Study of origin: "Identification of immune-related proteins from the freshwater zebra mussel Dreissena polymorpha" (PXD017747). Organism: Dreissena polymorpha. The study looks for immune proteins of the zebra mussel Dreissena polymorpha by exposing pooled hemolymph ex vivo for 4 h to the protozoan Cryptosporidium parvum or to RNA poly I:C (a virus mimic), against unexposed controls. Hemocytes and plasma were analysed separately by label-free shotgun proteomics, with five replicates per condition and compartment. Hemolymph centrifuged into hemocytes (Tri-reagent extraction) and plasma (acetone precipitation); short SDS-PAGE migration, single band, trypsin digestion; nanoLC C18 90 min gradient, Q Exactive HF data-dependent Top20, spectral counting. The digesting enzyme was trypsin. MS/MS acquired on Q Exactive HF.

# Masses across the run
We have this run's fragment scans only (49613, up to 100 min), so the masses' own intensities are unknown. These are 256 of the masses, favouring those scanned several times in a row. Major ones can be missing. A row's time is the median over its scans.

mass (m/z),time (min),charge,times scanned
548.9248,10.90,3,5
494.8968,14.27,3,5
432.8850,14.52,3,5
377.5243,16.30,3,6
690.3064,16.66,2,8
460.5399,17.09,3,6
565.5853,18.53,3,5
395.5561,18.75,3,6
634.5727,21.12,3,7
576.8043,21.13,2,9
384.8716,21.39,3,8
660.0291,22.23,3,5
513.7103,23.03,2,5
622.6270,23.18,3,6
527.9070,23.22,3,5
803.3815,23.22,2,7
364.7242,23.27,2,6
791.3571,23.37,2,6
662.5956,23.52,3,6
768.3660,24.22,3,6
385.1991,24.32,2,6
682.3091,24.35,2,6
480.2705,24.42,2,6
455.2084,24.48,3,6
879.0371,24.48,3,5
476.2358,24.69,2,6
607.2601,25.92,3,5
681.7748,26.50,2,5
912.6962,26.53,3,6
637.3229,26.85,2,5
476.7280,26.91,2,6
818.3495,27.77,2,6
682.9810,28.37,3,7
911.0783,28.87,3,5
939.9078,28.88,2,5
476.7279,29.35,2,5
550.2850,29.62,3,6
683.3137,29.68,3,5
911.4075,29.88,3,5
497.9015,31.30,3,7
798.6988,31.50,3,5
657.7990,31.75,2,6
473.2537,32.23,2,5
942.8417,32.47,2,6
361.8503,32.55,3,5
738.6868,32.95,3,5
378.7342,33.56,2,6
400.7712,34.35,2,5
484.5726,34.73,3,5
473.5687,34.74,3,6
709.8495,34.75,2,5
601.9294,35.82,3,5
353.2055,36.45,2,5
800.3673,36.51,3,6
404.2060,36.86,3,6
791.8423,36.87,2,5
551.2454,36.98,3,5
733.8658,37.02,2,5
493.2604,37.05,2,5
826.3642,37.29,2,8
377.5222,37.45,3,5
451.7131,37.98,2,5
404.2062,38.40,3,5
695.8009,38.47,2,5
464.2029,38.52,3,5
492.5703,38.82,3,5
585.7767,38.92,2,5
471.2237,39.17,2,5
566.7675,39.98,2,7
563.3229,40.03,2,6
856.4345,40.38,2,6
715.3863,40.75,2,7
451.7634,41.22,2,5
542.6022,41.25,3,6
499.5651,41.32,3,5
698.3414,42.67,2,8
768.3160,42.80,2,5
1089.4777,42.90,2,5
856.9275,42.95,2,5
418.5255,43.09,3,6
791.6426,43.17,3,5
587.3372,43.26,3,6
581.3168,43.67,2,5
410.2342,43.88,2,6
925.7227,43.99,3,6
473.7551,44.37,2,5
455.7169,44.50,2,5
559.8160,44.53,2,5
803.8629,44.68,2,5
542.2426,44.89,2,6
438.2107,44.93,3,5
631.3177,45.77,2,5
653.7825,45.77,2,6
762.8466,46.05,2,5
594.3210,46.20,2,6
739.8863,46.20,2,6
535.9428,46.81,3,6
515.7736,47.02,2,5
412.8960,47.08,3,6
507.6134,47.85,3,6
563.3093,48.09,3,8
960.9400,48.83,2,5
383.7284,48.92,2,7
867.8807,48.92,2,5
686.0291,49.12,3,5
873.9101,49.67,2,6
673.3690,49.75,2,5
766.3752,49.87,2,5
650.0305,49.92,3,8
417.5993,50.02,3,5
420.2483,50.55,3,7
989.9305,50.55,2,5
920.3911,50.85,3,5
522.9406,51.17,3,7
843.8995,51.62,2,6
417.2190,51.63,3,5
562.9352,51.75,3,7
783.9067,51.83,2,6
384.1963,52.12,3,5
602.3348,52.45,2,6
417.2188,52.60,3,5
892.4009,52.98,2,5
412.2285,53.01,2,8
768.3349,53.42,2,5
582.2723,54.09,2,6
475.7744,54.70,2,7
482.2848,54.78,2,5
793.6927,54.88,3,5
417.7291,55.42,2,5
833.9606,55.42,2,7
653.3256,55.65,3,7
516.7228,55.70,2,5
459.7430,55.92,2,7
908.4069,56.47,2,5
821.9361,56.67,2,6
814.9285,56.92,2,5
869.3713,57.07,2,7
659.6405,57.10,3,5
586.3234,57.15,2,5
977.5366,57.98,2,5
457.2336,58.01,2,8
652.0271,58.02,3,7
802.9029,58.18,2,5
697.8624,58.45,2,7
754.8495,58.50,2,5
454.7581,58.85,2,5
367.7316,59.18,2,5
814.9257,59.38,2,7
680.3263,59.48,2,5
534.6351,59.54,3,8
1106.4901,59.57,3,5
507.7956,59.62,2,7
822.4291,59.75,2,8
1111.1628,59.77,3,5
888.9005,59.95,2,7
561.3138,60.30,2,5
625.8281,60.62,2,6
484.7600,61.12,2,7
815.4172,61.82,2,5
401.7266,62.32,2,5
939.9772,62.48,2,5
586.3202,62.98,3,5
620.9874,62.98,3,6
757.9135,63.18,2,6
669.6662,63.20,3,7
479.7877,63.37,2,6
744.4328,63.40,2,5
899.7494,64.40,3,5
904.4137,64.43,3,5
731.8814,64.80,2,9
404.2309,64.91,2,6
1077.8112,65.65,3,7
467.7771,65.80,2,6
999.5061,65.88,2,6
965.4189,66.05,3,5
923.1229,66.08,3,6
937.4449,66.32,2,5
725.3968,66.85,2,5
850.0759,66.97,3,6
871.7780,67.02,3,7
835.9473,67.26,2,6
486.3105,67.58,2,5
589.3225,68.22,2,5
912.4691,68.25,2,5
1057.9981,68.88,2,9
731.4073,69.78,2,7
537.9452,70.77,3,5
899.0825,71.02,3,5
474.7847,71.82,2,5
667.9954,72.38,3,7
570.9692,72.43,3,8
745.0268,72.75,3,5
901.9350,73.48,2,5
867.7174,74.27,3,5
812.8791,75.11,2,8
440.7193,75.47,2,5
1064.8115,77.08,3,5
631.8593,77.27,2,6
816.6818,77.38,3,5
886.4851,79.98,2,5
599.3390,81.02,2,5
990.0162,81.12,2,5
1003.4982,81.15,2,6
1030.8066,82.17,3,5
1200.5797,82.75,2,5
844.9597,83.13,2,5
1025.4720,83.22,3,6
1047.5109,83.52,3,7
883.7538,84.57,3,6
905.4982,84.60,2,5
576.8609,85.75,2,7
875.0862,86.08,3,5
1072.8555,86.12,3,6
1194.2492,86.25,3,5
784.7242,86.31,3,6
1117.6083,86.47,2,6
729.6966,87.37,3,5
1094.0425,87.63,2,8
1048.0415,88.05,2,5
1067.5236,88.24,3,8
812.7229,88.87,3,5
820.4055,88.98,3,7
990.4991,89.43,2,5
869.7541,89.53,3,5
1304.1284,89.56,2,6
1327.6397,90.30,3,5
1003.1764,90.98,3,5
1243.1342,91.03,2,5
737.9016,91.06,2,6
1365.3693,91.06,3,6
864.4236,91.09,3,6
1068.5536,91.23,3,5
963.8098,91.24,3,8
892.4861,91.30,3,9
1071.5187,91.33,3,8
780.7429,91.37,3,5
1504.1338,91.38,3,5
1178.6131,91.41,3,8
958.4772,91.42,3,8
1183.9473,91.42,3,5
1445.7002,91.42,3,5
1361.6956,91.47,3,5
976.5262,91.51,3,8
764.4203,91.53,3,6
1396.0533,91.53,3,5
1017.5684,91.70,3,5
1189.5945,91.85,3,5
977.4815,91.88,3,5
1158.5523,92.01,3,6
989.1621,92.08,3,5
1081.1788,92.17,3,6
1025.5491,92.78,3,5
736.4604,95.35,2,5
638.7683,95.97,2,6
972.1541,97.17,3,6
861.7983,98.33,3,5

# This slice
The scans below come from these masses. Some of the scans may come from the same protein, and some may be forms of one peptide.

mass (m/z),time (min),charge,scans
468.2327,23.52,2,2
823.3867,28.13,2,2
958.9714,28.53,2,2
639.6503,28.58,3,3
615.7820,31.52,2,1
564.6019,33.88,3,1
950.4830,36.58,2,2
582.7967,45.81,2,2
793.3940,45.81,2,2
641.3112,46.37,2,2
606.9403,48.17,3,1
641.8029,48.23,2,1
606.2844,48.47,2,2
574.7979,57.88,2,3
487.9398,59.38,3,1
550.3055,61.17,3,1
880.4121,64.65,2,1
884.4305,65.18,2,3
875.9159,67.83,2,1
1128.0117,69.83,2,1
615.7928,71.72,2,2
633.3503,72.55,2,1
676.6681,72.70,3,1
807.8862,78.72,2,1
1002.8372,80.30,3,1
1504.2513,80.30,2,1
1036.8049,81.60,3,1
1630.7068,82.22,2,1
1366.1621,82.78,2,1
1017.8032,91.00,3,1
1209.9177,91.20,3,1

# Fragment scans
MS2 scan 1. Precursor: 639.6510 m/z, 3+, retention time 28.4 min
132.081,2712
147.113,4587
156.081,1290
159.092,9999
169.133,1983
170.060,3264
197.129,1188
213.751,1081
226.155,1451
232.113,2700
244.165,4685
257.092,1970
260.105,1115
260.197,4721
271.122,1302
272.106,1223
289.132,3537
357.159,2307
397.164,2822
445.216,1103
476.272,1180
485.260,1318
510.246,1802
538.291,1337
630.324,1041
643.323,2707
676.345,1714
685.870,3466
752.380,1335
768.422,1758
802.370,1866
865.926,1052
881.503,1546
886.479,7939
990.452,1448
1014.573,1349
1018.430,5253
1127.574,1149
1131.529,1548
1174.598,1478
Ions assigned: 147.11 y1+ | 244.17 y2+ | 676.35 y6+ | 886.48 y8+ | 1014.57 y9+ | 1174.60 y10+ | 685.87 y12++ | 865.93 y16++ | 226.16 y2-H2O+ | 357.16 PVC(cam) internal | 643.32 PISC(cam)GK internal | 159.09 Imm-W
ID: WSGSEPVC(cam)KPISC(cam)GKPK, very high, 99%
Source protein: Sushi, von Willebrand factor type A, EGF and pentraxin domain-containing protein 1 (DPMN_082738, A0A9D3Y9T2)

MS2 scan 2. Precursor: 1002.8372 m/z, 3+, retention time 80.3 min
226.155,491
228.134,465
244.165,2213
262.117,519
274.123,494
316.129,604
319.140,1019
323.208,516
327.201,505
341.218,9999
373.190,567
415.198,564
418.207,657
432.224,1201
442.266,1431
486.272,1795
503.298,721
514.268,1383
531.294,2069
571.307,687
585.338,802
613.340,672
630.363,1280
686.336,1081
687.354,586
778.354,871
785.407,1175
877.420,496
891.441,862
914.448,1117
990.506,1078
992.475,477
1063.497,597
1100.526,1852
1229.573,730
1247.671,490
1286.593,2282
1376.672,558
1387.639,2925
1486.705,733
Ions assigned: 244.17 y2+ | 341.22 y3+ | 442.27 y4+ | 571.31 y5+ | 686.34 y6+ | 785.41 y7+ | 914.45 y8+ | 1100.53 y9+ | 1229.57 y10+ | 1286.59 y11+ | 1387.64 y12+ | 1486.71 y13+ | 418.21 b4+ | 531.29 b5+ | 630.36 b6+ | 1247.67 b12+ | 226.16 y2-H2O+ | 323.21 y3-H2O+ | 514.27 b5-NH3+ | 613.34 b6-NH3+ | 503.30 a5+ | 228.13 NL internal | 262.12 FN internal | 274.12 C(cam)L internal | 316.13 EW internal | 319.14 GFN internal | 327.20 NLV internal | 373.19 C(cam)LV internal | 415.20 WEV internal | 432.22 GFNL internal
ID: VGFNLVGKPTSFC(cam)LVTGEWEVDETPPK, very high, 99%
Source protein: Sushi, von Willebrand factor type A, EGF and pentraxin domain-containing protein 1 (DPMN_082738, A0A9D3Y9T2)

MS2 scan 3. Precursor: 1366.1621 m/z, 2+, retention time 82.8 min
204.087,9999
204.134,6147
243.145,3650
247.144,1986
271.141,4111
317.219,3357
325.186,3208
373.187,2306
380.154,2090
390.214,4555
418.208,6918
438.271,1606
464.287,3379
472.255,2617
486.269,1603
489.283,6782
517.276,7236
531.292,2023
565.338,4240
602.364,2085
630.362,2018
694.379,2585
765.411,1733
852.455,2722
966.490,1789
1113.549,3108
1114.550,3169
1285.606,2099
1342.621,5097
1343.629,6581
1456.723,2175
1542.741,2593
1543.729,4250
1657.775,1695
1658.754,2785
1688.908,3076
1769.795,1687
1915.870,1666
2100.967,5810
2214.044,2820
Ions assigned: 204.13 y2+ | 317.22 y3+ | 464.29 y4+ | 565.34 y5+ | 694.38 y6+ | 765.41 y7+ | 852.46 y8+ | 966.49 y9+ | 1113.55 y10+ | 1285.61 y12+ | 1342.62 y13+ | 1542.74 y15+ | 1657.78 y16+ | 271.14 b4+ | 418.21 b5+ | 517.28 b6+ | 630.36 b7+ | 243.15 a4+ | 390.21 a5+ | 489.28 a6+ | 602.36 a7+ | 247.14 VF internal | 1114.55 y10+ M+1 | 1343.63 y13+ M+1
ID: GGGVFVIGQEQDSLGGDFNSAETFIGK via the M+2 peak, low, 55%; else GGGVFVIGQEQ(deam)DSLGGDFNSAETFIGK via the M+1 peak, low, 40%
Deamidation and a 13C precursor both add about 1 Da.
Source protein: Sushi, von Willebrand factor type A, EGF and pentraxin domain-containing protein 1 (DPMN_082738, A0A9D3Y9T2)

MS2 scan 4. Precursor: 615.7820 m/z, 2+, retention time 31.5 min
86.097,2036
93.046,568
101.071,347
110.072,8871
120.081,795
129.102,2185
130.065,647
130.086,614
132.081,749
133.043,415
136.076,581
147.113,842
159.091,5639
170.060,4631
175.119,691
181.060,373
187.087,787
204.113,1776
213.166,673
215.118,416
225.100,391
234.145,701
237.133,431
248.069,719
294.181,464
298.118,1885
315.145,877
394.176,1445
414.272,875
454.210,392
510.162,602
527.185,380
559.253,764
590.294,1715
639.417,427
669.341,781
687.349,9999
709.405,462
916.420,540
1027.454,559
Ions assigned: 147.11 y1+ | 234.15 y2+ | 394.18 y3+ | 590.29 y5+ | 687.35 y6+ | 916.42 y8+ | 315.15 b2+ | 129.10 y1-H2O+ | 130.09 y1-NH3+ | 669.34 y6-H2O+ | 1027.45 y9-NH3+ | 298.12 b2-NH3+ | 527.19 b4-NH3+ | 248.07 C(cam)S internal | 294.18 PPV internal | 454.21 PPVC(cam) internal | 101.07 Imm-Q | 133.04 Imm-C(cam) | 159.09 Imm-W
ID: WQNDPPVC(cam)SK, very high, 99%
Source protein: Sushi, von Willebrand factor type A, EGF and pentraxin domain-containing protein 1 (DPMN_082738, A0A9D3Y9T2)

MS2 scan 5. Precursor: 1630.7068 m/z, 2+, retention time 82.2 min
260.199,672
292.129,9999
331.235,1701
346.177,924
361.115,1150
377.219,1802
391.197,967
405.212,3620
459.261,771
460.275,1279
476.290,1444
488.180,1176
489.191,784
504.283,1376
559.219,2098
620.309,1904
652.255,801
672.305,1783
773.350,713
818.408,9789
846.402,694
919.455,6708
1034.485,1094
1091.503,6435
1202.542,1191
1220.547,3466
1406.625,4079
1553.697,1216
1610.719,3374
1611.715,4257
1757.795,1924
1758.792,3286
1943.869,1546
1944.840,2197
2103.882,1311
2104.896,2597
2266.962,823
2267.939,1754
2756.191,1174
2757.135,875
Ions assigned: 260.20 y2+ | 331.24 y3+ | 460.28 y4+ | 620.31 y5+ | 818.41 y7+ | 919.46 y8+ | 1034.49 y9+ | 1091.50 y10+ | 1220.55 y11+ | 1406.63 y12+ | 1553.70 y13+ | 1610.72 y14+ | 1757.80 y15+ | 1943.87 y17+ | 2103.88 y18+ | 2266.96 y19+ | 292.13 b3+ | 405.21 b4+ | 504.28 b5+ | 1202.54 y11-H2O+ | 846.40 b9-H2O+ | 377.22 a4+ | 476.29 a5+ | 488.18 WEGD internal | 559.22 PTC(cam)EA internal | 672.31 PTC(cam)EAI internal | 1611.72 y14+ M+1 | 1758.79 y15+ M+1 | 2104.90 y18+ M+1
ID: GYALVGSDTQYC(cam)GEFGFWEGDTPTC(cam)EAIK via the M+2 peak, high, 95%
Source protein: Sushi, von Willebrand factor type A, EGF and pentraxin domain-containing protein 1 (DPMN_082738, A0A9D3Y9T2)

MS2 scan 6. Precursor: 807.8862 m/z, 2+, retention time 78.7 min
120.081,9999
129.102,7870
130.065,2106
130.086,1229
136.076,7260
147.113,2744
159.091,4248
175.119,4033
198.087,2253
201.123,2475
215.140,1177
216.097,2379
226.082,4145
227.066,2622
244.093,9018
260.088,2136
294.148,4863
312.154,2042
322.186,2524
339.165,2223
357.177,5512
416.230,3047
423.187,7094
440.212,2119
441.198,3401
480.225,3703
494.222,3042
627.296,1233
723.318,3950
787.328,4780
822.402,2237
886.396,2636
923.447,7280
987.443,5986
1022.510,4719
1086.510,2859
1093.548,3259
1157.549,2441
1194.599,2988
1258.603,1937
Ions assigned: 147.11 y1+ | 294.15 y2+ | 480.23 y3+ | 627.30 y4+ | 787.33 y5+ | 886.40 y6+ | 987.44 y7+ | 494.22 y7++ | 1086.51 y8+ | 1157.55 y9+ | 1258.60 y10+ | 244.09 b2+ | 357.18 b3+ | 129.10 y1-H2O+ | 130.09 y1-NH3+ | 416.23 y3-CH4SO+ | 822.40 y6-CH4SO+ | 923.45 y7-CH4SO+ | 1022.51 y8-CH4SO+ | 1093.55 y9-CH4SO+ | 1194.60 y10-CH4SO+ | 226.08 b2-H2O+ | 227.07 b2-NH3+ | 339.17 b3-H2O+ | 440.21 b4-H2O+ | 441.20 b4-NH3+ | 216.10 a2+ | 201.12 VT internal | 215.14 LT internal | 120.08 Imm-F | 159.09 Imm-W
ID: QDLTAVTVC(cam)FWM(ox)K, very high, 99%
Source protein: Sushi, von Willebrand factor type A, EGF and pentraxin domain-containing protein 1 (DPMN_082738, A0A9D3Y9T2)

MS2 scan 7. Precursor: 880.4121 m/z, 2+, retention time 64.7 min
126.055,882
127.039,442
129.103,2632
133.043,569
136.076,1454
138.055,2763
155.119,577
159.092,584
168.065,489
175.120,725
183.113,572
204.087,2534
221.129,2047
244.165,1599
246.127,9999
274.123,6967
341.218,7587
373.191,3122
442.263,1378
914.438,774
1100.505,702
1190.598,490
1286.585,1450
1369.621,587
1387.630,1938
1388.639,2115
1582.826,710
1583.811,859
Against scan 2, the neutral mass is about 1246.68 Da lighter. Shared peaks include that scan's y2+, y3+, y4+, y8+, y9+, y11+ and y12+.
Ions assigned: 244.17 y2+ | 341.22 y3+ | 442.26 y4+ | 914.44 y8+ | 1100.51 y9+ | 1286.59 y11+ | 1387.63 y12+ | 274.12 b2+ | 373.19 b3+ | 129.10 y1-H2O+ | 1369.62 y12-H2O+ | 133.04 a1+ | 246.13 a2+ | 159.09 Imm-W | 1388.64 y12+ M+1
ID: C(cam)LVTGEWEVDETPPK, very high, 99%
Source protein: Sushi, von Willebrand factor type A, EGF and pentraxin domain-containing protein 1 (DPMN_082738, A0A9D3Y9T2)

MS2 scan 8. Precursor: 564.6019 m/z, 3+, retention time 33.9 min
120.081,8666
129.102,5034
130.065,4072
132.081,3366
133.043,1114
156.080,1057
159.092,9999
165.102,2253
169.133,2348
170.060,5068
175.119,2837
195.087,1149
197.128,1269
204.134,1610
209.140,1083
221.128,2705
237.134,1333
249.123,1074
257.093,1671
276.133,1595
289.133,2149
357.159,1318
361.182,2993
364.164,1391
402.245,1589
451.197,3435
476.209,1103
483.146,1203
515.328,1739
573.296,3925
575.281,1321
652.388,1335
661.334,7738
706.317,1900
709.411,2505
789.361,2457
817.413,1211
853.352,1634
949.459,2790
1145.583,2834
Compared with scan 1, the neutral mass is about 225.15 Da lighter. Shifted by that mass, divided by the ion's charge: that scan's y6+ to 451.20 (y4+ here), y8+ to 661.33 (y6+ here), y10+ to 949.46 (y8+ here), y12++ to 573.30 (y10++ here).
Ions assigned: 204.13 y2+ | 364.16 y3+ | 451.20 y4+ | 661.33 y6+ | 949.46 y8+ | 1145.58 y10+ | 573.30 y10++ | 129.10 y1-H2O+ | 357.16 PVC(cam) internal | 133.04 Imm-C(cam) | 159.09 Imm-W
ID: WSGSEPVC(cam)KPISC(cam)GK, high, 90%
Source protein: Sushi, von Willebrand factor type A, EGF and pentraxin domain-containing protein 1 (DPMN_082738, A0A9D3Y9T2)

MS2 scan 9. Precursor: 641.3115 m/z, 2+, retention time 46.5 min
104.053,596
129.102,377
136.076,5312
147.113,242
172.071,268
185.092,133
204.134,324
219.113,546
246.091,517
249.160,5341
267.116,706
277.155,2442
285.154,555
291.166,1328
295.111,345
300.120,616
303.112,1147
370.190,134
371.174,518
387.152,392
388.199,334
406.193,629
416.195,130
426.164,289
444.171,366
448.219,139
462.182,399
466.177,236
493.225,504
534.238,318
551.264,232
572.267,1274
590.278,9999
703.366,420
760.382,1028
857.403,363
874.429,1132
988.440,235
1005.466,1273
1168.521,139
Ions assigned: 147.11 y1+ | 204.13 y2+ | 291.17 y3+ | 406.19 y4+ | 493.23 y5+ | 590.28 y6+ | 703.37 y7+ | 760.38 y8+ | 874.43 y9+ | 1005.47 y10+ | 1168.52 y11+ | 277.16 b2+ | 129.10 y1-H2O+ | 572.27 y6-H2O+ | 857.40 y9-NH3+ | 988.44 y10-NH3+ | 249.16 a2+ | 172.07 NG internal | 185.09 PS internal | 246.09 MN internal | 267.12 YM-CO internal | 285.15 NGI internal | 295.11 YM internal | 300.12 PSD internal | 303.11 MNG internal | 387.15 PSDS internal | 416.20 MNGI internal | 444.17 PSDSG internal | 466.18 YMNG internal | 104.05 Imm-M | 136.08 Imm-Y
ID: IYMNGIPSDSGK, very high, 99%
Source protein: Sushi, von Willebrand factor type A, EGF and pentraxin domain-containing protein 1 (DPMN_082738, A0A9D3Y9T2)

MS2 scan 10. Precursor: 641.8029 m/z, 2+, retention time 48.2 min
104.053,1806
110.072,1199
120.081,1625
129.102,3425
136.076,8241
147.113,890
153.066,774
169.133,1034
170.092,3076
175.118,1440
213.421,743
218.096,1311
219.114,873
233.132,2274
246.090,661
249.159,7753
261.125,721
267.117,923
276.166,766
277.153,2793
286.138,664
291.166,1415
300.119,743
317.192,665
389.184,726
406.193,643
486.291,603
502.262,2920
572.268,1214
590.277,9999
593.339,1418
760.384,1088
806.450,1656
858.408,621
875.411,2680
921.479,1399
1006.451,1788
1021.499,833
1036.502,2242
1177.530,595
Against scan 9, this peptide measures about 0.98 Da heavier. The peaks in common include that scan's b2+, y1+, y3+, y4+, y6+ and y8+. Shifted by that mass: scan 9's y9+ to 875.41, y10+ to 1006.45.
Ions assigned: 147.11 y1+ | 291.17 y3+ | 406.19 y4+ | 590.28 y6+ | 760.38 y8+ | 875.41 y9+ | 1006.45 y10+ | 277.15 b2+ | 129.10 y1-H2O+ | 572.27 y6-H2O+ | 249.16 a2+ | 286.14 N(deam)GI internal | 300.12 PSD internal | 104.05 Imm-M | 136.08 Imm-Y
ID: IYMN(deam)GIPSDSGK, very high, 99%
Source protein: Sushi, von Willebrand factor type A, EGF and pentraxin domain-containing protein 1 (DPMN_082738, A0A9D3Y9T2)

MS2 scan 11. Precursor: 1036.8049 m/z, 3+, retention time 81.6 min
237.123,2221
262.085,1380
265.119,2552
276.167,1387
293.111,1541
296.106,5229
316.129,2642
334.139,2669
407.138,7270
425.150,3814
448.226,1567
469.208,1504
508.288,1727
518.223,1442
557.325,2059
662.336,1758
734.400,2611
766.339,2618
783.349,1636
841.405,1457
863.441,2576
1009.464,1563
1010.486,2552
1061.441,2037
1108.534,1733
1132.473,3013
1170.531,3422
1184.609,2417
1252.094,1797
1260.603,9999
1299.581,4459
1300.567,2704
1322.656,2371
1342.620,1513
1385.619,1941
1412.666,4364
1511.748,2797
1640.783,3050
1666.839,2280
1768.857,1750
Ions assigned: 448.23 y3+ | 734.40 y6+ | 863.44 y7+ | 1010.49 y8+ | 1170.53 y9+ | 1299.58 y10+ | 1412.67 y11+ | 1511.75 y12+ | 1640.78 y13+ | 1768.86 y14+ | 1260.60 y21++ | 265.12 b2+ | 425.15 b3+ | 1252.09 y21-NH3++ | 407.14 b3-H2O+ | 237.12 a2+ | 262.09 TC(cam) internal | 293.11 YE internal | 518.22 PGYEA internal
ID: YTC(cam)YPGYEASFKEVIEC(cam)FETGKWSR via the M+1 peak, very high, 99%
Source protein: Sushi, von Willebrand factor type A, EGF and pentraxin domain-containing protein 1 (DPMN_082738, A0A9D3Y9T2)

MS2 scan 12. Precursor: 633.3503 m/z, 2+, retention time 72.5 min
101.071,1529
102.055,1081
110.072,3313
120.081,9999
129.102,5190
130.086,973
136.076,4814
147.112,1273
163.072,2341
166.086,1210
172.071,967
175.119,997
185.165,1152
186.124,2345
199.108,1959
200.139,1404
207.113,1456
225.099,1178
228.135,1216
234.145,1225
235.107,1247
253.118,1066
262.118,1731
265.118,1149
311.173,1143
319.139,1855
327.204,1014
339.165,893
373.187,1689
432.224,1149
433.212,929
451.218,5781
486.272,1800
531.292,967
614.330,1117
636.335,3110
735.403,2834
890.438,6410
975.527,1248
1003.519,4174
Ions assigned: 166.09 y1+ | 253.12 y2+ | 451.22 y4+ | 636.34 y6+ | 735.40 y7+ | 531.29 b5+ | 235.11 y2-H2O+ | 433.21 y4-H2O+ | 129.10 a2+ | 319.14 GFN internal | 327.20 NLV internal | 432.22 GFNL internal | 120.08 Imm-F
ID: VGFNLVGKPTSF, high, 85%; else none of these, very low, 15%
Source protein: Sushi, von Willebrand factor type A, EGF and pentraxin domain-containing protein 1 (DPMN_082738, A0A9D3Y9T2)

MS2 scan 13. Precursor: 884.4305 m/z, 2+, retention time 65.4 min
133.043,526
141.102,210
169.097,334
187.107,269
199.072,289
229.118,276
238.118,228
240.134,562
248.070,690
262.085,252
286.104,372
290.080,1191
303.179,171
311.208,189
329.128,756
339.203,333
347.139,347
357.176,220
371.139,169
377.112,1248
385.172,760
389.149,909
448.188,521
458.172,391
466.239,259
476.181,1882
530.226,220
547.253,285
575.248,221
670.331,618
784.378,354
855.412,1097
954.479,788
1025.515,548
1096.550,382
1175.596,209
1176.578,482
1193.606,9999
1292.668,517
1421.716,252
Ions assigned: 303.18 y3+ | 466.24 y4+ | 670.33 y6+ | 784.38 y7+ | 855.41 y8+ | 954.48 y9+ | 1025.52 y10+ | 1096.55 y11+ | 1193.61 y12+ | 1292.67 y13+ | 1421.72 y14+ | 187.11 b2+ | 347.14 b3+ | 476.18 b4+ | 575.25 b5+ | 1176.58 y12-NH3+ | 169.10 b2-H2O+ | 329.13 b3-H2O+ | 458.17 b4-H2O+ | 448.19 a4+ | 547.25 a5+ | 229.12 EV internal | 240.13 PAA internal | 248.07 SC(cam) internal | 262.09 C(cam)E-CO internal | 290.08 C(cam)E internal | 339.20 VPAA internal | 371.14 C(cam)EV-H2O internal | 377.11 SC(cam)E internal | 389.15 C(cam)EV internal | 133.04 Imm-C(cam)
ID: VSC(cam)EVPAAVANGFYAGR, very high, 99%
Source protein: Sushi, von Willebrand factor type A, EGF and pentraxin domain-containing protein 1 (DPMN_082738, A0A9D3Y9T2)

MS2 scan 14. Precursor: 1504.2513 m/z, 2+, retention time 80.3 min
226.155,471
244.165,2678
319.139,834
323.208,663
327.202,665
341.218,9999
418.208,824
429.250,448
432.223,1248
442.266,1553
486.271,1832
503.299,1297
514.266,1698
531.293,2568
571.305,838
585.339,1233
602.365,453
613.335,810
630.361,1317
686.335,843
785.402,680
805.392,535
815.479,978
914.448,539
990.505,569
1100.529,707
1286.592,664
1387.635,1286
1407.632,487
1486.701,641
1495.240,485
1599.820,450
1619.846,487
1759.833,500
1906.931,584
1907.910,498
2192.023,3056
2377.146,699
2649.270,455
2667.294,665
Ions assigned: 244.17 y2+ | 341.22 y3+ | 442.27 y4+ | 571.31 y5+ | 686.34 y6+ | 785.40 y7+ | 914.45 y8+ | 1100.53 y9+ | 1286.59 y11+ | 1387.64 y12+ | 1486.70 y13+ | 1759.83 y15+ | 2192.02 y19+ | 2377.15 y21+ | 418.21 b4+ | 531.29 b5+ | 630.36 b6+ | 815.48 b8+ | 1619.85 b15+ | 226.16 y2-H2O+ | 323.21 y3-H2O+ | 514.27 b5-NH3+ | 613.34 b6-NH3+ | 2649.27 b24-NH3+ | 503.30 a5+ | 602.37 a6+ | 1495.24 prec-NH3++ | 319.14 GFN internal | 327.20 NLV internal | 432.22 GFNL internal
ID: VGFNLVGKPTSFC(cam)LVTGEWEVDETPPK via the M+1 peak, very high, 99%
Source protein: Sushi, von Willebrand factor type A, EGF and pentraxin domain-containing protein 1 (DPMN_082738, A0A9D3Y9T2)

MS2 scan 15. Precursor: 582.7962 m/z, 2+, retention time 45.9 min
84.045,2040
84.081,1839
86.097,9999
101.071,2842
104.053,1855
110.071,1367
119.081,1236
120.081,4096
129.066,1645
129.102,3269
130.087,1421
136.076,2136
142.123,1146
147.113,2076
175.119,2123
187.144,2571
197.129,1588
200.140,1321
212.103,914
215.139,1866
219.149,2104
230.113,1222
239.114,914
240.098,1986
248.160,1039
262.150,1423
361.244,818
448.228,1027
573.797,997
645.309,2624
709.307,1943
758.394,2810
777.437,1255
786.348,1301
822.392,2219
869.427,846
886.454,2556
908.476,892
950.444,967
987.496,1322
Ions assigned: 175.12 y1+ | 262.15 y2+ | 448.23 y3+ | 709.31 y5+ | 822.39 y6+ | 950.44 y7+ | 215.14 b2+ | 645.31 y5-CH4SO+ | 758.39 y6-CH4SO+ | 886.45 y7-CH4SO+ | 987.50 y8-CH4SO+ | 197.13 b2-H2O+ | 187.14 a2+ | 573.80 prec-H2O++ | 84.05 Imm-Q-NH3 | 86.10 Imm-L/I | 101.07 Imm-Q | 104.05 Imm-M
ID: ITQLNM(ox)WSR, very high, 99%
Source protein: Sushi, von Willebrand factor type A, EGF and pentraxin domain-containing protein 1 (DPMN_082738, A0A9D3Y9T2)

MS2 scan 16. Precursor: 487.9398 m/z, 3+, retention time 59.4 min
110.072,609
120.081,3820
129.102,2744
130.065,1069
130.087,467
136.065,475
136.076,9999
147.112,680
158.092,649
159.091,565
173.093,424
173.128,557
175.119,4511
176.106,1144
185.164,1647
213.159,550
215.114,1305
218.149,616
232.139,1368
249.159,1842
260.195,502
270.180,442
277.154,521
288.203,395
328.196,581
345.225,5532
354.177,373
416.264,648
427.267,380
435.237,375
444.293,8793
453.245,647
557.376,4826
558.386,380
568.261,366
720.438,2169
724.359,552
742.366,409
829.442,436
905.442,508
Ions assigned: 175.12 y1+ | 232.14 y2+ | 345.23 y3+ | 444.29 y4+ | 557.38 y5+ | 720.44 y6+ | 742.37 b7+ | 905.44 b8+ | 158.09 y1-NH3+ | 215.11 y2-NH3+ | 328.20 y3-NH3+ | 427.27 y4-NH3+ | 354.18 b3-H2O+ | 453.25 b4-H2O+ | 724.36 b7-H2O+ | 185.16 IV-CO internal | 213.16 IV internal | 249.16 YI-CO internal | 270.18 VLG internal | 277.15 YI internal | 136.08 Imm-Y
ID: ENKVDGVYIVLGR, very high, 99%
Source protein: Sushi, von Willebrand factor type A, EGF and pentraxin domain-containing protein 1 (DPMN_082738, A0A9D3Y9T2)

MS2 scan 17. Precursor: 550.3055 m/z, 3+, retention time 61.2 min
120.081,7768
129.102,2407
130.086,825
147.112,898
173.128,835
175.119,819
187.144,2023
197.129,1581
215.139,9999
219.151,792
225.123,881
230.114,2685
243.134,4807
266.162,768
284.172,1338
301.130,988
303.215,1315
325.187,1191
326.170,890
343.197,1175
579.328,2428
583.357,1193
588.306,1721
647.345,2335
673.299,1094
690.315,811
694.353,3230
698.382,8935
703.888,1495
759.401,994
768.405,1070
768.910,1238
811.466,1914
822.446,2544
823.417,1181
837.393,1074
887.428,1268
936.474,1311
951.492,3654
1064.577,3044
Ions assigned: 147.11 y1+ | 303.22 y2+ | 579.33 y4+ | 694.35 y5+ | 822.45 y6+ | 951.49 y7+ | 1064.58 y8+ | 647.35 y10++ | 703.89 y11++ | 768.41 y12++ | 243.13 b2+ | 129.10 y1-H2O+ | 130.09 y1-NH3+ | 588.31 y9-NH3++ | 759.40 y12-H2O++ | 225.12 b2-H2O+ | 215.14 a2+ | 230.11 TQ internal | 325.19 LTQ-H2O internal | 343.20 LTQ internal | 120.08 Imm-F | 768.91 y12++ M+1
ID: IELTQLEKDFERK, high, 90%
Source protein: Sushi, von Willebrand factor type A, EGF and pentraxin domain-containing protein 1 (DPMN_082738, A0A9D3Y9T2)

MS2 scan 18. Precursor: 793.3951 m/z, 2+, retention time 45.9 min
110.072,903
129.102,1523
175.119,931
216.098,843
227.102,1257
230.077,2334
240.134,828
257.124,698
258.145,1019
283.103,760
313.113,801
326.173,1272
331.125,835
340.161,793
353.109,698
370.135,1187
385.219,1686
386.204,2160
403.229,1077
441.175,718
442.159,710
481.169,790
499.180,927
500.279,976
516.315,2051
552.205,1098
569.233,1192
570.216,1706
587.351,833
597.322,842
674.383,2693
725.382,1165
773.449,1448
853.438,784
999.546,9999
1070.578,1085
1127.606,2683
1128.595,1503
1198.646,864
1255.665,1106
Ions assigned: 403.23 y3+ | 516.32 y4+ | 587.35 y5+ | 674.38 y6+ | 773.45 y7+ | 999.55 y9+ | 500.28 y9++ | 1070.58 y10+ | 1127.61 y11+ | 1198.65 y12+ | 1255.67 y13+ | 230.08 b2+ | 331.13 b3+ | 129.10 y1-H2O+ | 258.15 y2-NH3+ | 385.22 y3-H2O+ | 386.20 y3-NH3+ | 313.11 b3-H2O+ | 370.14 b4-H2O+ | 441.18 b5-H2O+ | 442.16 b5-NH3+ | 499.18 b6-NH3+ | 569.23 b7-H2O+ | 570.22 b7-NH3+ | 216.10 NT internal | 227.10 PE internal | 257.12 QQ internal | 326.17 PEV internal | 597.32 PEVSAL internal
ID: DNTGAGAPEVSALQQK, very high, 99%
Source protein: Sushi, von Willebrand factor type A, EGF and pentraxin domain-containing protein 1 (DPMN_082738, A0A9D3Y9T2)

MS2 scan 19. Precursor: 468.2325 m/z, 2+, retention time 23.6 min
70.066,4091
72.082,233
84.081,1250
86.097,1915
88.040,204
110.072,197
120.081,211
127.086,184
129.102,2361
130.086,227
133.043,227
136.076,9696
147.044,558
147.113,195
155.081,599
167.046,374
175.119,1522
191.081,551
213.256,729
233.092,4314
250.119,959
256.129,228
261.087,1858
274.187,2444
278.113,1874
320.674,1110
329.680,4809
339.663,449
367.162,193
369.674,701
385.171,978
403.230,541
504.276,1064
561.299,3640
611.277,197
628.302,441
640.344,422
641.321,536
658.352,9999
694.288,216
Ions assigned: 175.12 y1+ | 274.19 y2+ | 403.23 y3+ | 504.28 y4+ | 561.30 y5+ | 658.35 y6+ | 329.68 y6++ | 278.11 b2+ | 640.34 y6-H2O+ | 641.32 y6-NH3+ | 320.67 y6-H2O++ | 261.09 b2-NH3+ | 250.12 a2+ | 127.09 PG-CO internal | 155.08 PG internal | 256.13 PGT internal | 385.17 PGTE internal | 70.07 Imm-P | 72.08 Imm-V | 136.08 Imm-Y
ID: YNPGTEVR, very high, 99%
Source protein: Sushi, von Willebrand factor type A, EGF and pentraxin domain-containing protein 1 (DPMN_082738, A0A9D3Y9T2)

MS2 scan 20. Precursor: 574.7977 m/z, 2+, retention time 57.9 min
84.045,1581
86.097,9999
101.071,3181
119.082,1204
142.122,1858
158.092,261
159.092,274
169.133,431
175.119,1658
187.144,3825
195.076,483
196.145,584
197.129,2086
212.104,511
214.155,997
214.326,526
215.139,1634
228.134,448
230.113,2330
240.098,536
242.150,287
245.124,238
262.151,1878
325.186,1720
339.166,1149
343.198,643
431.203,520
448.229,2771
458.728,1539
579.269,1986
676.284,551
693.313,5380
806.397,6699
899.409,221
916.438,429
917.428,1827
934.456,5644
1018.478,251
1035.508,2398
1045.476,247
Relative to scan 15, the neutral mass is about 16.00 Da lighter. Recurring here: scan 15's b2+, y1+, y2+ and y3+. Shifted by that mass: scan 15's y5+ to 693.31, y6+ to 806.40, y7+ to 934.46.
Ions assigned: 175.12 y1+ | 262.15 y2+ | 448.23 y3+ | 579.27 y4+ | 693.31 y5+ | 806.40 y6+ | 934.46 y7+ | 1035.51 y8+ | 215.14 b2+ | 343.20 b3+ | 158.09 y1-NH3+ | 245.12 y2-NH3+ | 431.20 y3-NH3+ | 676.28 y5-NH3+ | 916.44 y7-H2O+ | 917.43 y7-NH3+ | 458.73 y7-H2O++ | 1018.48 y8-NH3+ | 197.13 b2-H2O+ | 325.19 b3-H2O+ | 187.14 a2+ | 212.10 TQ-H2O internal | 214.16 QL-CO internal | 228.13 LN internal | 230.11 TQ internal | 242.15 QL internal | 84.05 Imm-Q-NH3 | 86.10 Imm-L/I | 101.07 Imm-Q | 159.09 Imm-W
ID: ITQLNMWSR, very high, 99%
Source protein: Sushi, von Willebrand factor type A, EGF and pentraxin domain-containing protein 1 (DPMN_082738, A0A9D3Y9T2)

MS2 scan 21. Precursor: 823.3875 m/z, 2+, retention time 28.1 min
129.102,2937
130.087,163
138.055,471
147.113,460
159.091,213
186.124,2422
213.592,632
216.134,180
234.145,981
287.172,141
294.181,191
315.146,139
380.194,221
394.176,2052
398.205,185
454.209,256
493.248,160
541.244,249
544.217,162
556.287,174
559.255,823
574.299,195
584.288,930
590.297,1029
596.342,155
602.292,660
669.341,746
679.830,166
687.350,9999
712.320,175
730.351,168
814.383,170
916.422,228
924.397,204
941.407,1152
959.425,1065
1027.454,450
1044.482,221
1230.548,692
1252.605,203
Compared with scan 4, the neutral mass is about 415.21 Da heavier. Recurring here: that scan's y1+, y2+, y3+, y5+, y6+ and y8+. Shifted by that mass: scan 4's b2+ to 730.35 (b6+ here).
Ions assigned: 147.11 y1+ | 234.15 y2+ | 394.18 y3+ | 493.25 y4+ | 590.30 y5+ | 687.35 y6+ | 916.42 y8+ | 1044.48 y9+ | 1230.55 y10+ | 679.83 y11++ | 602.29 b5+ | 730.35 b6+ | 959.43 b8+ | 1252.61 b11+ | 129.10 y1-H2O+ | 130.09 y1-NH3+ | 216.13 y2-H2O+ | 669.34 y6-H2O+ | 1027.45 y9-NH3+ | 398.21 b4-H2O+ | 584.29 b5-H2O+ | 941.41 b8-H2O+ | 574.30 a5+ | 814.38 prec-H2O++ | 186.12 GK internal | 287.17 TGK internal | 294.18 PPV internal | 315.15 WQ internal | 454.21 PPVC(cam) internal | 541.24 PPVC(cam)S internal | 544.22 WQND internal | 159.09 Imm-W
ID: ETGKWQNDPPVC(cam)SK, very high, 99%
Source protein: Sushi, von Willebrand factor type A, EGF and pentraxin domain-containing protein 1 (DPMN_082738, A0A9D3Y9T2)

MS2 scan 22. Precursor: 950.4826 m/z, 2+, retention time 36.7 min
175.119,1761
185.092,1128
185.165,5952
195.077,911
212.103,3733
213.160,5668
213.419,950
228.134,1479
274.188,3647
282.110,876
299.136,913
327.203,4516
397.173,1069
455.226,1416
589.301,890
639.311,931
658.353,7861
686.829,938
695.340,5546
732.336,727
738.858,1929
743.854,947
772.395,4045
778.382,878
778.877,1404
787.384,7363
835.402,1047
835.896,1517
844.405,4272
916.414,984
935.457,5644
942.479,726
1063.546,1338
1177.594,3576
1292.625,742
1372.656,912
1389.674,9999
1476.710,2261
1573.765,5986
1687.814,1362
Relative to scan 19, this peptide measures about 964.50 Da heavier. Shared peaks include scan 19's y1+, y2+ and y6+.
Ions assigned: 175.12 y1+ | 274.19 y2+ | 658.35 y6+ | 772.40 y7+ | 935.46 y8+ | 1063.55 y9+ | 1177.59 y10+ | 589.30 y10++ | 1292.63 y11+ | 1389.67 y12+ | 695.34 y12++ | 1476.71 y13+ | 738.86 y13++ | 1573.77 y14+ | 787.38 y14++ | 1687.81 y15+ | 844.41 y15++ | 213.16 b2+ | 327.20 b3+ | 1372.66 y12-NH3+ | 686.83 y12-NH3++ | 778.38 y14-H2O++ | 778.88 y14-NH3++ | 835.40 y15-H2O++ | 835.90 y15-NH3++ | 185.17 a2+ | 185.09 PS internal | 212.10 NP internal | 228.13 IN internal | 299.14 NPS internal | 397.17 PSPD internal | 455.23 PDNK internal | 639.31 PSPDNK internal | 732.34 PDNKYN internal
ID: VINPSPDNKYNPGTEVR, very high, 99%
Source protein: Sushi, von Willebrand factor type A, EGF and pentraxin domain-containing protein 1 (DPMN_082738, A0A9D3Y9T2)

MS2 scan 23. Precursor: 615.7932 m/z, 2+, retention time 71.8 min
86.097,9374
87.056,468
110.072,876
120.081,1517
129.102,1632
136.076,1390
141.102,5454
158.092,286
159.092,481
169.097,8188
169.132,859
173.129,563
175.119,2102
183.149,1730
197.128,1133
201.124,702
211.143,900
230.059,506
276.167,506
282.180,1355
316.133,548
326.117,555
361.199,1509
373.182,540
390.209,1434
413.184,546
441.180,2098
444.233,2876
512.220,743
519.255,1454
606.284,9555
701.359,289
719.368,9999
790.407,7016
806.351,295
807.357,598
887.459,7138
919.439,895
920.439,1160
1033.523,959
Ions assigned: 175.12 y1+ | 276.17 y2+ | 390.21 y3+ | 519.26 y4+ | 606.28 y5+ | 719.37 y6+ | 790.41 y7+ | 887.46 y8+ | 444.23 y8++ | 441.18 b4+ | 512.22 b5+ | 158.09 y1-NH3+ | 373.18 y3-NH3+ | 701.36 y6-H2O+ | 326.12 b3-H2O+ | 316.13 a3+ | 413.18 a4+ | 141.10 PA-CO internal | 169.10 PA internal | 173.13 SI-CO internal | 183.15 IP-CO internal | 201.12 SI internal | 211.14 IP internal | 282.18 IPA internal | 86.10 Imm-L/I | 87.06 Imm-N
ID: C(pyrocam)SIPALSENTR, moderate, 70%; else none of these, very low, 30%
Source protein: Sushi, von Willebrand factor type A, EGF and pentraxin domain-containing protein 1 (DPMN_082738, A0A9D3Y9T2), if the peptide is right

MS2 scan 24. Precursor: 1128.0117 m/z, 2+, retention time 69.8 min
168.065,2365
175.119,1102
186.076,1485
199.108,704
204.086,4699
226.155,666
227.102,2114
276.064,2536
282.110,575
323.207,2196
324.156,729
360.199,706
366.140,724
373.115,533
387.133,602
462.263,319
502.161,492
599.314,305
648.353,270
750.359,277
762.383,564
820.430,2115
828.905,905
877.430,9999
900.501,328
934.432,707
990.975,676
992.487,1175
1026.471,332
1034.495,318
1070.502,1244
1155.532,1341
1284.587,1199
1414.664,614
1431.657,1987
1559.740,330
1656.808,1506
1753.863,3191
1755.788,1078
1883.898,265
Ions assigned: 175.12 y1+ | 462.26 y4+ | 648.35 y5+ | 820.43 y7+ | 992.49 y9+ | 1155.53 y10+ | 1284.59 y11+ | 1431.66 y12+ | 1559.74 y13+ | 1656.81 y14+ | 828.91 y14++ | 1753.86 y15+ | 877.43 y15++ | 1070.50 y18++ | 276.06 b2+ | 373.12 b3+ | 502.16 b4+ | 199.11 PE-CO internal | 226.16 PK internal | 227.10 PE internal | 323.21 PPK internal | 324.16 PEP internal | 387.13 C(cam)PE internal | 762.38 PPKFEY internal
ID: DC(cam)PEPPKFEYGDATWSSLR, very high, 99%
Source protein: Sushi, von Willebrand factor type A, EGF and pentraxin domain-containing protein 1 (DPMN_082738, A0A9D3Y9T2)

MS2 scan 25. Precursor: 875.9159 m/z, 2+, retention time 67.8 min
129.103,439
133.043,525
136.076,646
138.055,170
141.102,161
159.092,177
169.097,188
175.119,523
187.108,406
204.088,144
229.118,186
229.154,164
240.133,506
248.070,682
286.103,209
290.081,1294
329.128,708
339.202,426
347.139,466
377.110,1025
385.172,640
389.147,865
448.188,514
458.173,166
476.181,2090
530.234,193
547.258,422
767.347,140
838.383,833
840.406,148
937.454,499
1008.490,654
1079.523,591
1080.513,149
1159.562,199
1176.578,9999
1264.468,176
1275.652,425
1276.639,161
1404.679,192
Compared with scan 13, this peptide measures about 17.03 Da lighter. Shared peaks include that scan's b2+, b3+ and b4+. Shifted by that mass: scan 13's y7+ to 767.35, y8+ to 838.38, y9+ to 937.45, y10+ to 1008.49, y11+ to 1079.52.
Ions assigned: 175.12 y1+ | 767.35 y7+ | 838.38 y8+ | 937.45 y9+ | 1008.49 y10+ | 1079.52 y11+ | 1176.58 y12+ | 1275.65 y13+ | 1404.68 y14+ | 187.11 b2+ | 347.14 b3+ | 476.18 b4+ | 1159.56 y12-NH3+ | 169.10 b2-H2O+ | 329.13 b3-H2O+ | 458.17 b4-H2O+ | 448.19 a4+ | 229.12 EV internal | 240.13 PAA internal | 248.07 SC(cam) internal | 290.08 C(cam)E internal | 339.20 VPAA internal | 377.11 SC(cam)E internal | 389.15 C(cam)EV internal | 133.04 Imm-C(cam) | 136.08 Imm-Y
ID: VSC(cam)EVPAAVAN(-nh3)GFYAGR, low, 60%; else none of these, low, 40%
Source protein: Sushi, von Willebrand factor type A, EGF and pentraxin domain-containing protein 1 (DPMN_082738, A0A9D3Y9T2), if the peptide is right

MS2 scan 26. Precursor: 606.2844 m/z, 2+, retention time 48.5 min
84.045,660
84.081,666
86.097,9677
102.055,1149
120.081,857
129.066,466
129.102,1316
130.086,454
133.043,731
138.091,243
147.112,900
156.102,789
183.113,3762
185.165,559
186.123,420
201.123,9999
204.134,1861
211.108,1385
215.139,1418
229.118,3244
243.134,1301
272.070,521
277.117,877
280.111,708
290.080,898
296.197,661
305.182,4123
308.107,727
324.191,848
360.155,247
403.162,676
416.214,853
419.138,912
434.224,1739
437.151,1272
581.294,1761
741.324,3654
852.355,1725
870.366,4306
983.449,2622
Ions assigned: 147.11 y1+ | 204.13 y2+ | 305.18 y3+ | 434.22 y4+ | 581.29 y5+ | 741.32 y6+ | 870.37 y7+ | 983.45 y8+ | 229.12 b2+ | 129.10 y1-H2O+ | 130.09 y1-NH3+ | 186.12 y2-H2O+ | 416.21 y4-H2O+ | 852.36 y7-H2O+ | 211.11 b2-H2O+ | 324.19 b3-H2O+ | 102.06 a1+ | 201.12 a2+ | 215.14 IE-CO internal | 243.13 IE internal | 272.07 EC(cam)-H2O internal | 277.12 FE internal | 280.11 C(cam)F-CO internal | 290.08 EC(cam) internal | 308.11 C(cam)F internal | 403.16 IEC(cam) internal | 419.14 EC(cam)F-H2O internal | 437.15 EC(cam)F internal | 84.05 Imm-E-H2O | 84.08 Imm-K-NH3 | 86.10 Imm-L/I | 120.08 Imm-F | 133.04 Imm-C(cam)
ID: EVIEC(cam)FETGK, very high, 99%
Source protein: Sushi, von Willebrand factor type A, EGF and pentraxin domain-containing protein 1 (DPMN_082738, A0A9D3Y9T2)

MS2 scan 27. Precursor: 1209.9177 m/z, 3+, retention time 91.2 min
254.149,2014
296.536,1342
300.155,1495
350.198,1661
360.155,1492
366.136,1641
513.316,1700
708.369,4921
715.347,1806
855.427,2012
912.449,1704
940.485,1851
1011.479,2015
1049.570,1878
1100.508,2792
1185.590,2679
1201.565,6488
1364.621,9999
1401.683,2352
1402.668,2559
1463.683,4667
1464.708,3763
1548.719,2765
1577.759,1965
Ions assigned: 940.49 y8+ | 1100.51 y9+ | 1201.57 y10+ | 1364.62 y11+ | 1463.68 y12+ | 708.37 b7+ | 855.43 b8+ | 1185.59 b12+ | 1401.68 b14+ | 1548.72 b15+ | 1011.48 b10-H2O+ | 254.15 PVG internal | 360.16 DFP internal
ID: IEHGTVAFSSGVTDFPVGTFLVYTC(cam)EFGFELAK via the M+2 peak, high, 90%
Source protein: Sushi, von Willebrand factor type A, EGF and pentraxin domain-containing protein 1 (DPMN_082738, A0A9D3Y9T2)

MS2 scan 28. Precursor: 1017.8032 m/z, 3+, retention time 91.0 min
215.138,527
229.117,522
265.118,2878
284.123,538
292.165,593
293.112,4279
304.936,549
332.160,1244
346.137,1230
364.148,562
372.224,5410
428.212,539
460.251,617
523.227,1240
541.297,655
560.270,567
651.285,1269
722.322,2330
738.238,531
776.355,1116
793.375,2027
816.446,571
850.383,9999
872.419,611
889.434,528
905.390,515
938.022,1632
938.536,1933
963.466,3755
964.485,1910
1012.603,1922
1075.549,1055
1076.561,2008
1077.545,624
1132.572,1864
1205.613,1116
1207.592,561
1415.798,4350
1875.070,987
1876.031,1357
Ions assigned: 523.23 y4+ | 651.29 y5+ | 722.32 y6+ | 850.38 y8+ | 963.47 y9+ | 1076.56 y10+ | 364.15 b3+ | 776.36 b7+ | 889.43 b8+ | 346.14 b3-H2O+ | 872.42 b8-NH3+ | 215.14 TL internal
ID: DFTLNNAISYVC(cam)DEGFELIGAAQSTC(cam)R, high, 90%
Source protein: Sushi, von Willebrand factor type A, EGF and pentraxin domain-containing protein 1 (DPMN_082738, A0A9D3Y9T2)

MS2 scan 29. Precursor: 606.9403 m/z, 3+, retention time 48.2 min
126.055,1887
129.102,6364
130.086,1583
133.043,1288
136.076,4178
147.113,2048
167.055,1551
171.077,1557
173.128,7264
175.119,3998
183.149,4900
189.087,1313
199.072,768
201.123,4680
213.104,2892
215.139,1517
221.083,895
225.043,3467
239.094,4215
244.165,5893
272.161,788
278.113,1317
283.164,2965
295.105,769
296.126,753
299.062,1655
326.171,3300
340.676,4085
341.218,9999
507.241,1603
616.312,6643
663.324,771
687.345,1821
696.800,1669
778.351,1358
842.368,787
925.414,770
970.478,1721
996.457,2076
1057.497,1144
Ions assigned: 147.11 y1+ | 244.17 y2+ | 341.22 y3+ | 842.37 y7+ | 696.80 y11++ | 129.10 y1-H2O+ | 130.09 y1-NH3+ | 199.07 b2-H2O+ | 296.13 b3-H2O+ | 189.09 a2+ | 326.17 PID internal | 133.04 Imm-C(cam)
ID: ESPIDFC(cam)KDC(cam)PEPPK, high, 90%
Source protein: Sushi, von Willebrand factor type A, EGF and pentraxin domain-containing protein 1 (DPMN_082738, A0A9D3Y9T2)

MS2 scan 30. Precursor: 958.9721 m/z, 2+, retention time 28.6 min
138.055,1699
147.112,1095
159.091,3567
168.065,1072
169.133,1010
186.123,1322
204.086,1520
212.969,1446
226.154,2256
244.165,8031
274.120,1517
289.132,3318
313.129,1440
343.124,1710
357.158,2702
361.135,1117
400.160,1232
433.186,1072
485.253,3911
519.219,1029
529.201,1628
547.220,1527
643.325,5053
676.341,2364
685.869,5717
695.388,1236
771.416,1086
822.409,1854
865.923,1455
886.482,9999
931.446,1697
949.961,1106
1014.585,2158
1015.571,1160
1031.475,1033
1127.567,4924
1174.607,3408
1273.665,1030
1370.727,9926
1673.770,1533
The same neutral mass as scan 1, in a different charge state and at about the same time. Recurring here: that scan's y1+, y2+, y6+, y8+, y9+, y10+, y12++ and y16++.
Ions assigned: 147.11 y1+ | 244.17 y2+ | 676.34 y6+ | 886.48 y8+ | 1014.59 y9+ | 1174.61 y10+ | 1273.67 y11+ | 1370.73 y12+ | 685.87 y12++ | 822.41 y15++ | 865.92 y16++ | 274.12 b2+ | 547.22 b5+ | 1031.48 b9+ | 1673.77 b15+ | 226.15 y2-H2O+ | 771.42 y7-H2O+ | 313.13 b3-H2O+ | 400.16 b4-H2O+ | 529.20 b5-H2O+ | 519.22 a5+ | 949.96 prec-H2O++ | 186.12 GK internal | 289.13 C(cam)K internal | 357.16 PVC(cam) internal | 361.14 SGSE internal | 433.19 SC(cam)GK internal | 485.25 PVC(cam)K internal | 643.33 PISC(cam)GK internal | 695.39 PVC(cam)KPI internal | 159.09 Imm-W
ID: WSGSEPVC(cam)KPISC(cam)GKPK, very high, 99%
Source protein: Sushi, von Willebrand factor type A, EGF and pentraxin domain-containing protein 1 (DPMN_082738, A0A9D3Y9T2)

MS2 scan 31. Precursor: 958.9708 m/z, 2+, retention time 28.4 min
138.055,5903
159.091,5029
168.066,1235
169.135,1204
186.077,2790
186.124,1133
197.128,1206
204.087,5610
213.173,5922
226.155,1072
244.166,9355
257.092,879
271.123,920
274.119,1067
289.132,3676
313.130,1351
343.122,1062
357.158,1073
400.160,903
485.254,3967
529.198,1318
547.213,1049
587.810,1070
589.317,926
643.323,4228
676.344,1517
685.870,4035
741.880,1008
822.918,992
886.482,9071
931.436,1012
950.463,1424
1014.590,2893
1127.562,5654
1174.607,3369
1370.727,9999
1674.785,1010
The same precursor as scan 30 and at about the same time. Recurring here: scan 30's b5+, y2+, y6+, y8+, y9+, y10+, y12+ and y12++.
Ions assigned: 244.17 y2+ | 589.32 y5+ | 676.34 y6+ | 886.48 y8+ | 1014.59 y9+ | 1174.61 y10+ | 587.81 y10++ | 1370.73 y12+ | 685.87 y12++ | 274.12 b2+ | 547.21 b5+ | 226.16 y2-H2O+ | 741.88 y13-NH3++ | 313.13 b3-H2O+ | 400.16 b4-H2O+ | 529.20 b5-H2O+ | 950.46 prec-NH3++ | 169.14 PV-CO internal | 186.12 GK internal | 197.13 PV internal | 289.13 C(cam)K internal | 357.16 PVC(cam) internal | 485.25 PVC(cam)K internal | 643.32 PISC(cam)GK internal | 159.09 Imm-W
ID: WSGSEPVC(cam)KPISC(cam)GKPK, very high, 99%
Source protein: Sushi, von Willebrand factor type A, EGF and pentraxin domain-containing protein 1 (DPMN_082738, A0A9D3Y9T2)

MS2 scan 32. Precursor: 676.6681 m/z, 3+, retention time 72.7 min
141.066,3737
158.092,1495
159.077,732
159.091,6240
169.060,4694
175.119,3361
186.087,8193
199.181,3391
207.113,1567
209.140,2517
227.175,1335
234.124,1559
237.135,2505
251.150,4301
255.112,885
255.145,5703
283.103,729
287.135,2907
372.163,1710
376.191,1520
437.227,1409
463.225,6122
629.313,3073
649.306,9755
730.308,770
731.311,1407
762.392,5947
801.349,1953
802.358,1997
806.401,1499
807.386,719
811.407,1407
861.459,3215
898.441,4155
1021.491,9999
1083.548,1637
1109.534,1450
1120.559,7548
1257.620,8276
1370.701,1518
Ions assigned: 175.12 y1+ | 376.19 y3+ | 463.23 y4+ | 649.31 y5+ | 762.39 y6+ | 861.46 y7+ | 1021.49 y8+ | 1120.56 y9+ | 1257.62 y10+ | 629.31 y10++ | 1370.70 y11+ | 186.09 b2+ | 287.14 b3+ | 169.06 b2-NH3+ | 158.09 a2+ | 141.07 TG-H2O internal | 159.08 TG internal | 209.14 HV-CO internal | 237.14 HV internal | 251.15 IH internal | 437.23 WIH internal | 159.09 Imm-W
ID: ANTGQWIHVC(cam)VLWSSNR, very high, 99%
Source protein: Sushi, von Willebrand factor type A, EGF and pentraxin domain-containing protein 1 (DPMN_082738, A0A9D3Y9T2)

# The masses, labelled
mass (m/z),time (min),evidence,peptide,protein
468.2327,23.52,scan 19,YNPGTEVR,"Sushi, von Willebrand factor type A, EGF and pentraxin domain-containing protein 1 (A0A9D3Y9T2)"
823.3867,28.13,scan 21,ETGKWQNDPPVC(cam)SK,"Sushi, von Willebrand factor type A, EGF and pentraxin domain-containing protein 1 (A0A9D3Y9T2)"
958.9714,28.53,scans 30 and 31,WSGSEPVC(cam)KPISC(cam)GKPK,"Sushi, von Willebrand factor type A, EGF and pentraxin domain-containing protein 1 (A0A9D3Y9T2)"
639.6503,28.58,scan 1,WSGSEPVC(cam)KPISC(cam)GKPK,"Sushi, von Willebrand factor type A, EGF and pentraxin domain-containing protein 1 (A0A9D3Y9T2)"
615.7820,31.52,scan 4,WQNDPPVC(cam)SK,"Sushi, von Willebrand factor type A, EGF and pentraxin domain-containing protein 1 (A0A9D3Y9T2)"
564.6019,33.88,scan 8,WSGSEPVC(cam)KPISC(cam)GK,"Sushi, von Willebrand factor type A, EGF and pentraxin domain-containing protein 1 (A0A9D3Y9T2)"
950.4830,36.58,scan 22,VINPSPDNKYNPGTEVR,"Sushi, von Willebrand factor type A, EGF and pentraxin domain-containing protein 1 (A0A9D3Y9T2)"
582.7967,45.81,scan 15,ITQLNM(ox)WSR,"Sushi, von Willebrand factor type A, EGF and pentraxin domain-containing protein 1 (A0A9D3Y9T2)"
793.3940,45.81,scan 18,DNTGAGAPEVSALQQK,"Sushi, von Willebrand factor type A, EGF and pentraxin domain-containing protein 1 (A0A9D3Y9T2)"
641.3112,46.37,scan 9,IYMNGIPSDSGK,"Sushi, von Willebrand factor type A, EGF and pentraxin domain-containing protein 1 (A0A9D3Y9T2)"
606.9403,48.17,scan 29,ESPIDFC(cam)KDC(cam)PEPPK,"Sushi, von Willebrand factor type A, EGF and pentraxin domain-containing protein 1 (A0A9D3Y9T2)"
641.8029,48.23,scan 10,IYMN(deam)GIPSDSGK,"Sushi, von Willebrand factor type A, EGF and pentraxin domain-containing protein 1 (A0A9D3Y9T2)"
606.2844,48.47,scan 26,EVIEC(cam)FETGK,"Sushi, von Willebrand factor type A, EGF and pentraxin domain-containing protein 1 (A0A9D3Y9T2)"
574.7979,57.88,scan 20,ITQLNMWSR,"Sushi, von Willebrand factor type A, EGF and pentraxin domain-containing protein 1 (A0A9D3Y9T2)"
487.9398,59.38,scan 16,ENKVDGVYIVLGR,"Sushi, von Willebrand factor type A, EGF and pentraxin domain-containing protein 1 (A0A9D3Y9T2)"
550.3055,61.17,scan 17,IELTQLEKDFERK,"Sushi, von Willebrand factor type A, EGF and pentraxin domain-containing protein 1 (A0A9D3Y9T2)"
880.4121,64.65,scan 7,C(cam)LVTGEWEVDETPPK,"Sushi, von Willebrand factor type A, EGF and pentraxin domain-containing protein 1 (A0A9D3Y9T2)"
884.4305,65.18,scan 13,VSC(cam)EVPAAVANGFYAGR,"Sushi, von Willebrand factor type A, EGF and pentraxin domain-containing protein 1 (A0A9D3Y9T2)"
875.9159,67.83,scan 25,VSC(cam)EVPAAVAN(-nh3)GFYAGR (uncertain),"Sushi, von Willebrand factor type A, EGF and pentraxin domain-containing protein 1 (A0A9D3Y9T2), if the peptide is right"
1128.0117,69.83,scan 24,DC(cam)PEPPKFEYGDATWSSLR,"Sushi, von Willebrand factor type A, EGF and pentraxin domain-containing protein 1 (A0A9D3Y9T2)"
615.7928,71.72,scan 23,C(pyrocam)SIPALSENTR (uncertain),"Sushi, von Willebrand factor type A, EGF and pentraxin domain-containing protein 1 (A0A9D3Y9T2), if the peptide is right"
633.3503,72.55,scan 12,VGFNLVGKPTSF,"Sushi, von Willebrand factor type A, EGF and pentraxin domain-containing protein 1 (A0A9D3Y9T2)"
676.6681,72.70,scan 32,ANTGQWIHVC(cam)VLWSSNR,"Sushi, von Willebrand factor type A, EGF and pentraxin domain-containing protein 1 (A0A9D3Y9T2)"
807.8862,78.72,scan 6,QDLTAVTVC(cam)FWM(ox)K,"Sushi, von Willebrand factor type A, EGF and pentraxin domain-containing protein 1 (A0A9D3Y9T2)"
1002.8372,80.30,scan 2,VGFNLVGKPTSFC(cam)LVTGEWEVDETPPK,"Sushi, von Willebrand factor type A, EGF and pentraxin domain-containing protein 1 (A0A9D3Y9T2)"
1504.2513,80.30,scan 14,VGFNLVGKPTSFC(cam)LVTGEWEVDETPPK via the M+1 peak,"Sushi, von Willebrand factor type A, EGF and pentraxin domain-containing protein 1 (A0A9D3Y9T2)"
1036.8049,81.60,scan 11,YTC(cam)YPGYEASFKEVIEC(cam)FETGKWSR via the M+1 peak,"Sushi, von Willebrand factor type A, EGF and pentraxin domain-containing protein 1 (A0A9D3Y9T2)"
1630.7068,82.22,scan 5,GYALVGSDTQYC(cam)GEFGFWEGDTPTC(cam)EAIK via the M+2 peak,"Sushi, von Willebrand factor type A, EGF and pentraxin domain-containing protein 1 (A0A9D3Y9T2)"
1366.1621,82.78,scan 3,GGGVFVIGQEQDSLGGDFNSAETFIGK via the M+2 peak (uncertain),"Sushi, von Willebrand factor type A, EGF and pentraxin domain-containing protein 1 (A0A9D3Y9T2)"
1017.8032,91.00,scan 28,DFTLNNAISYVC(cam)DEGFELIGAAQSTC(cam)R,"Sushi, von Willebrand factor type A, EGF and pentraxin domain-containing protein 1 (A0A9D3Y9T2)"
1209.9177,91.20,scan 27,IEHGTVAFSSGVTDFPVGTFLVYTC(cam)EFGFELAK via the M+2 peak,"Sushi, von Willebrand factor type A, EGF and pentraxin domain-containing protein 1 (A0A9D3Y9T2)"

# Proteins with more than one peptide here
- Scans 1, 2, 3, 4, 5, 6, 7, 8, 9, 10, 11, 12, 13, 14, 15, 16, 17, 18, 19, 20, 21, 22, 24, 26, 27, 28, 29, 30, 31 and 32: 25 peptides of Sushi, von Willebrand factor type A, EGF and pentraxin domain-containing protein 1 (DPMN_082738, A0A9D3Y9T2). These scans cover residues 812-824, 850-862, 904-919, 1416-1428, 1473-1489, 1494-1505, 1515-1550, 1587-1613, 1624-1650, 1686-1714, 1726-1742, 1784-1816, 1869-1893, 1952-1968 and 1979-2036 of its 3661 residues. Scans 23 and 25 may belong here too.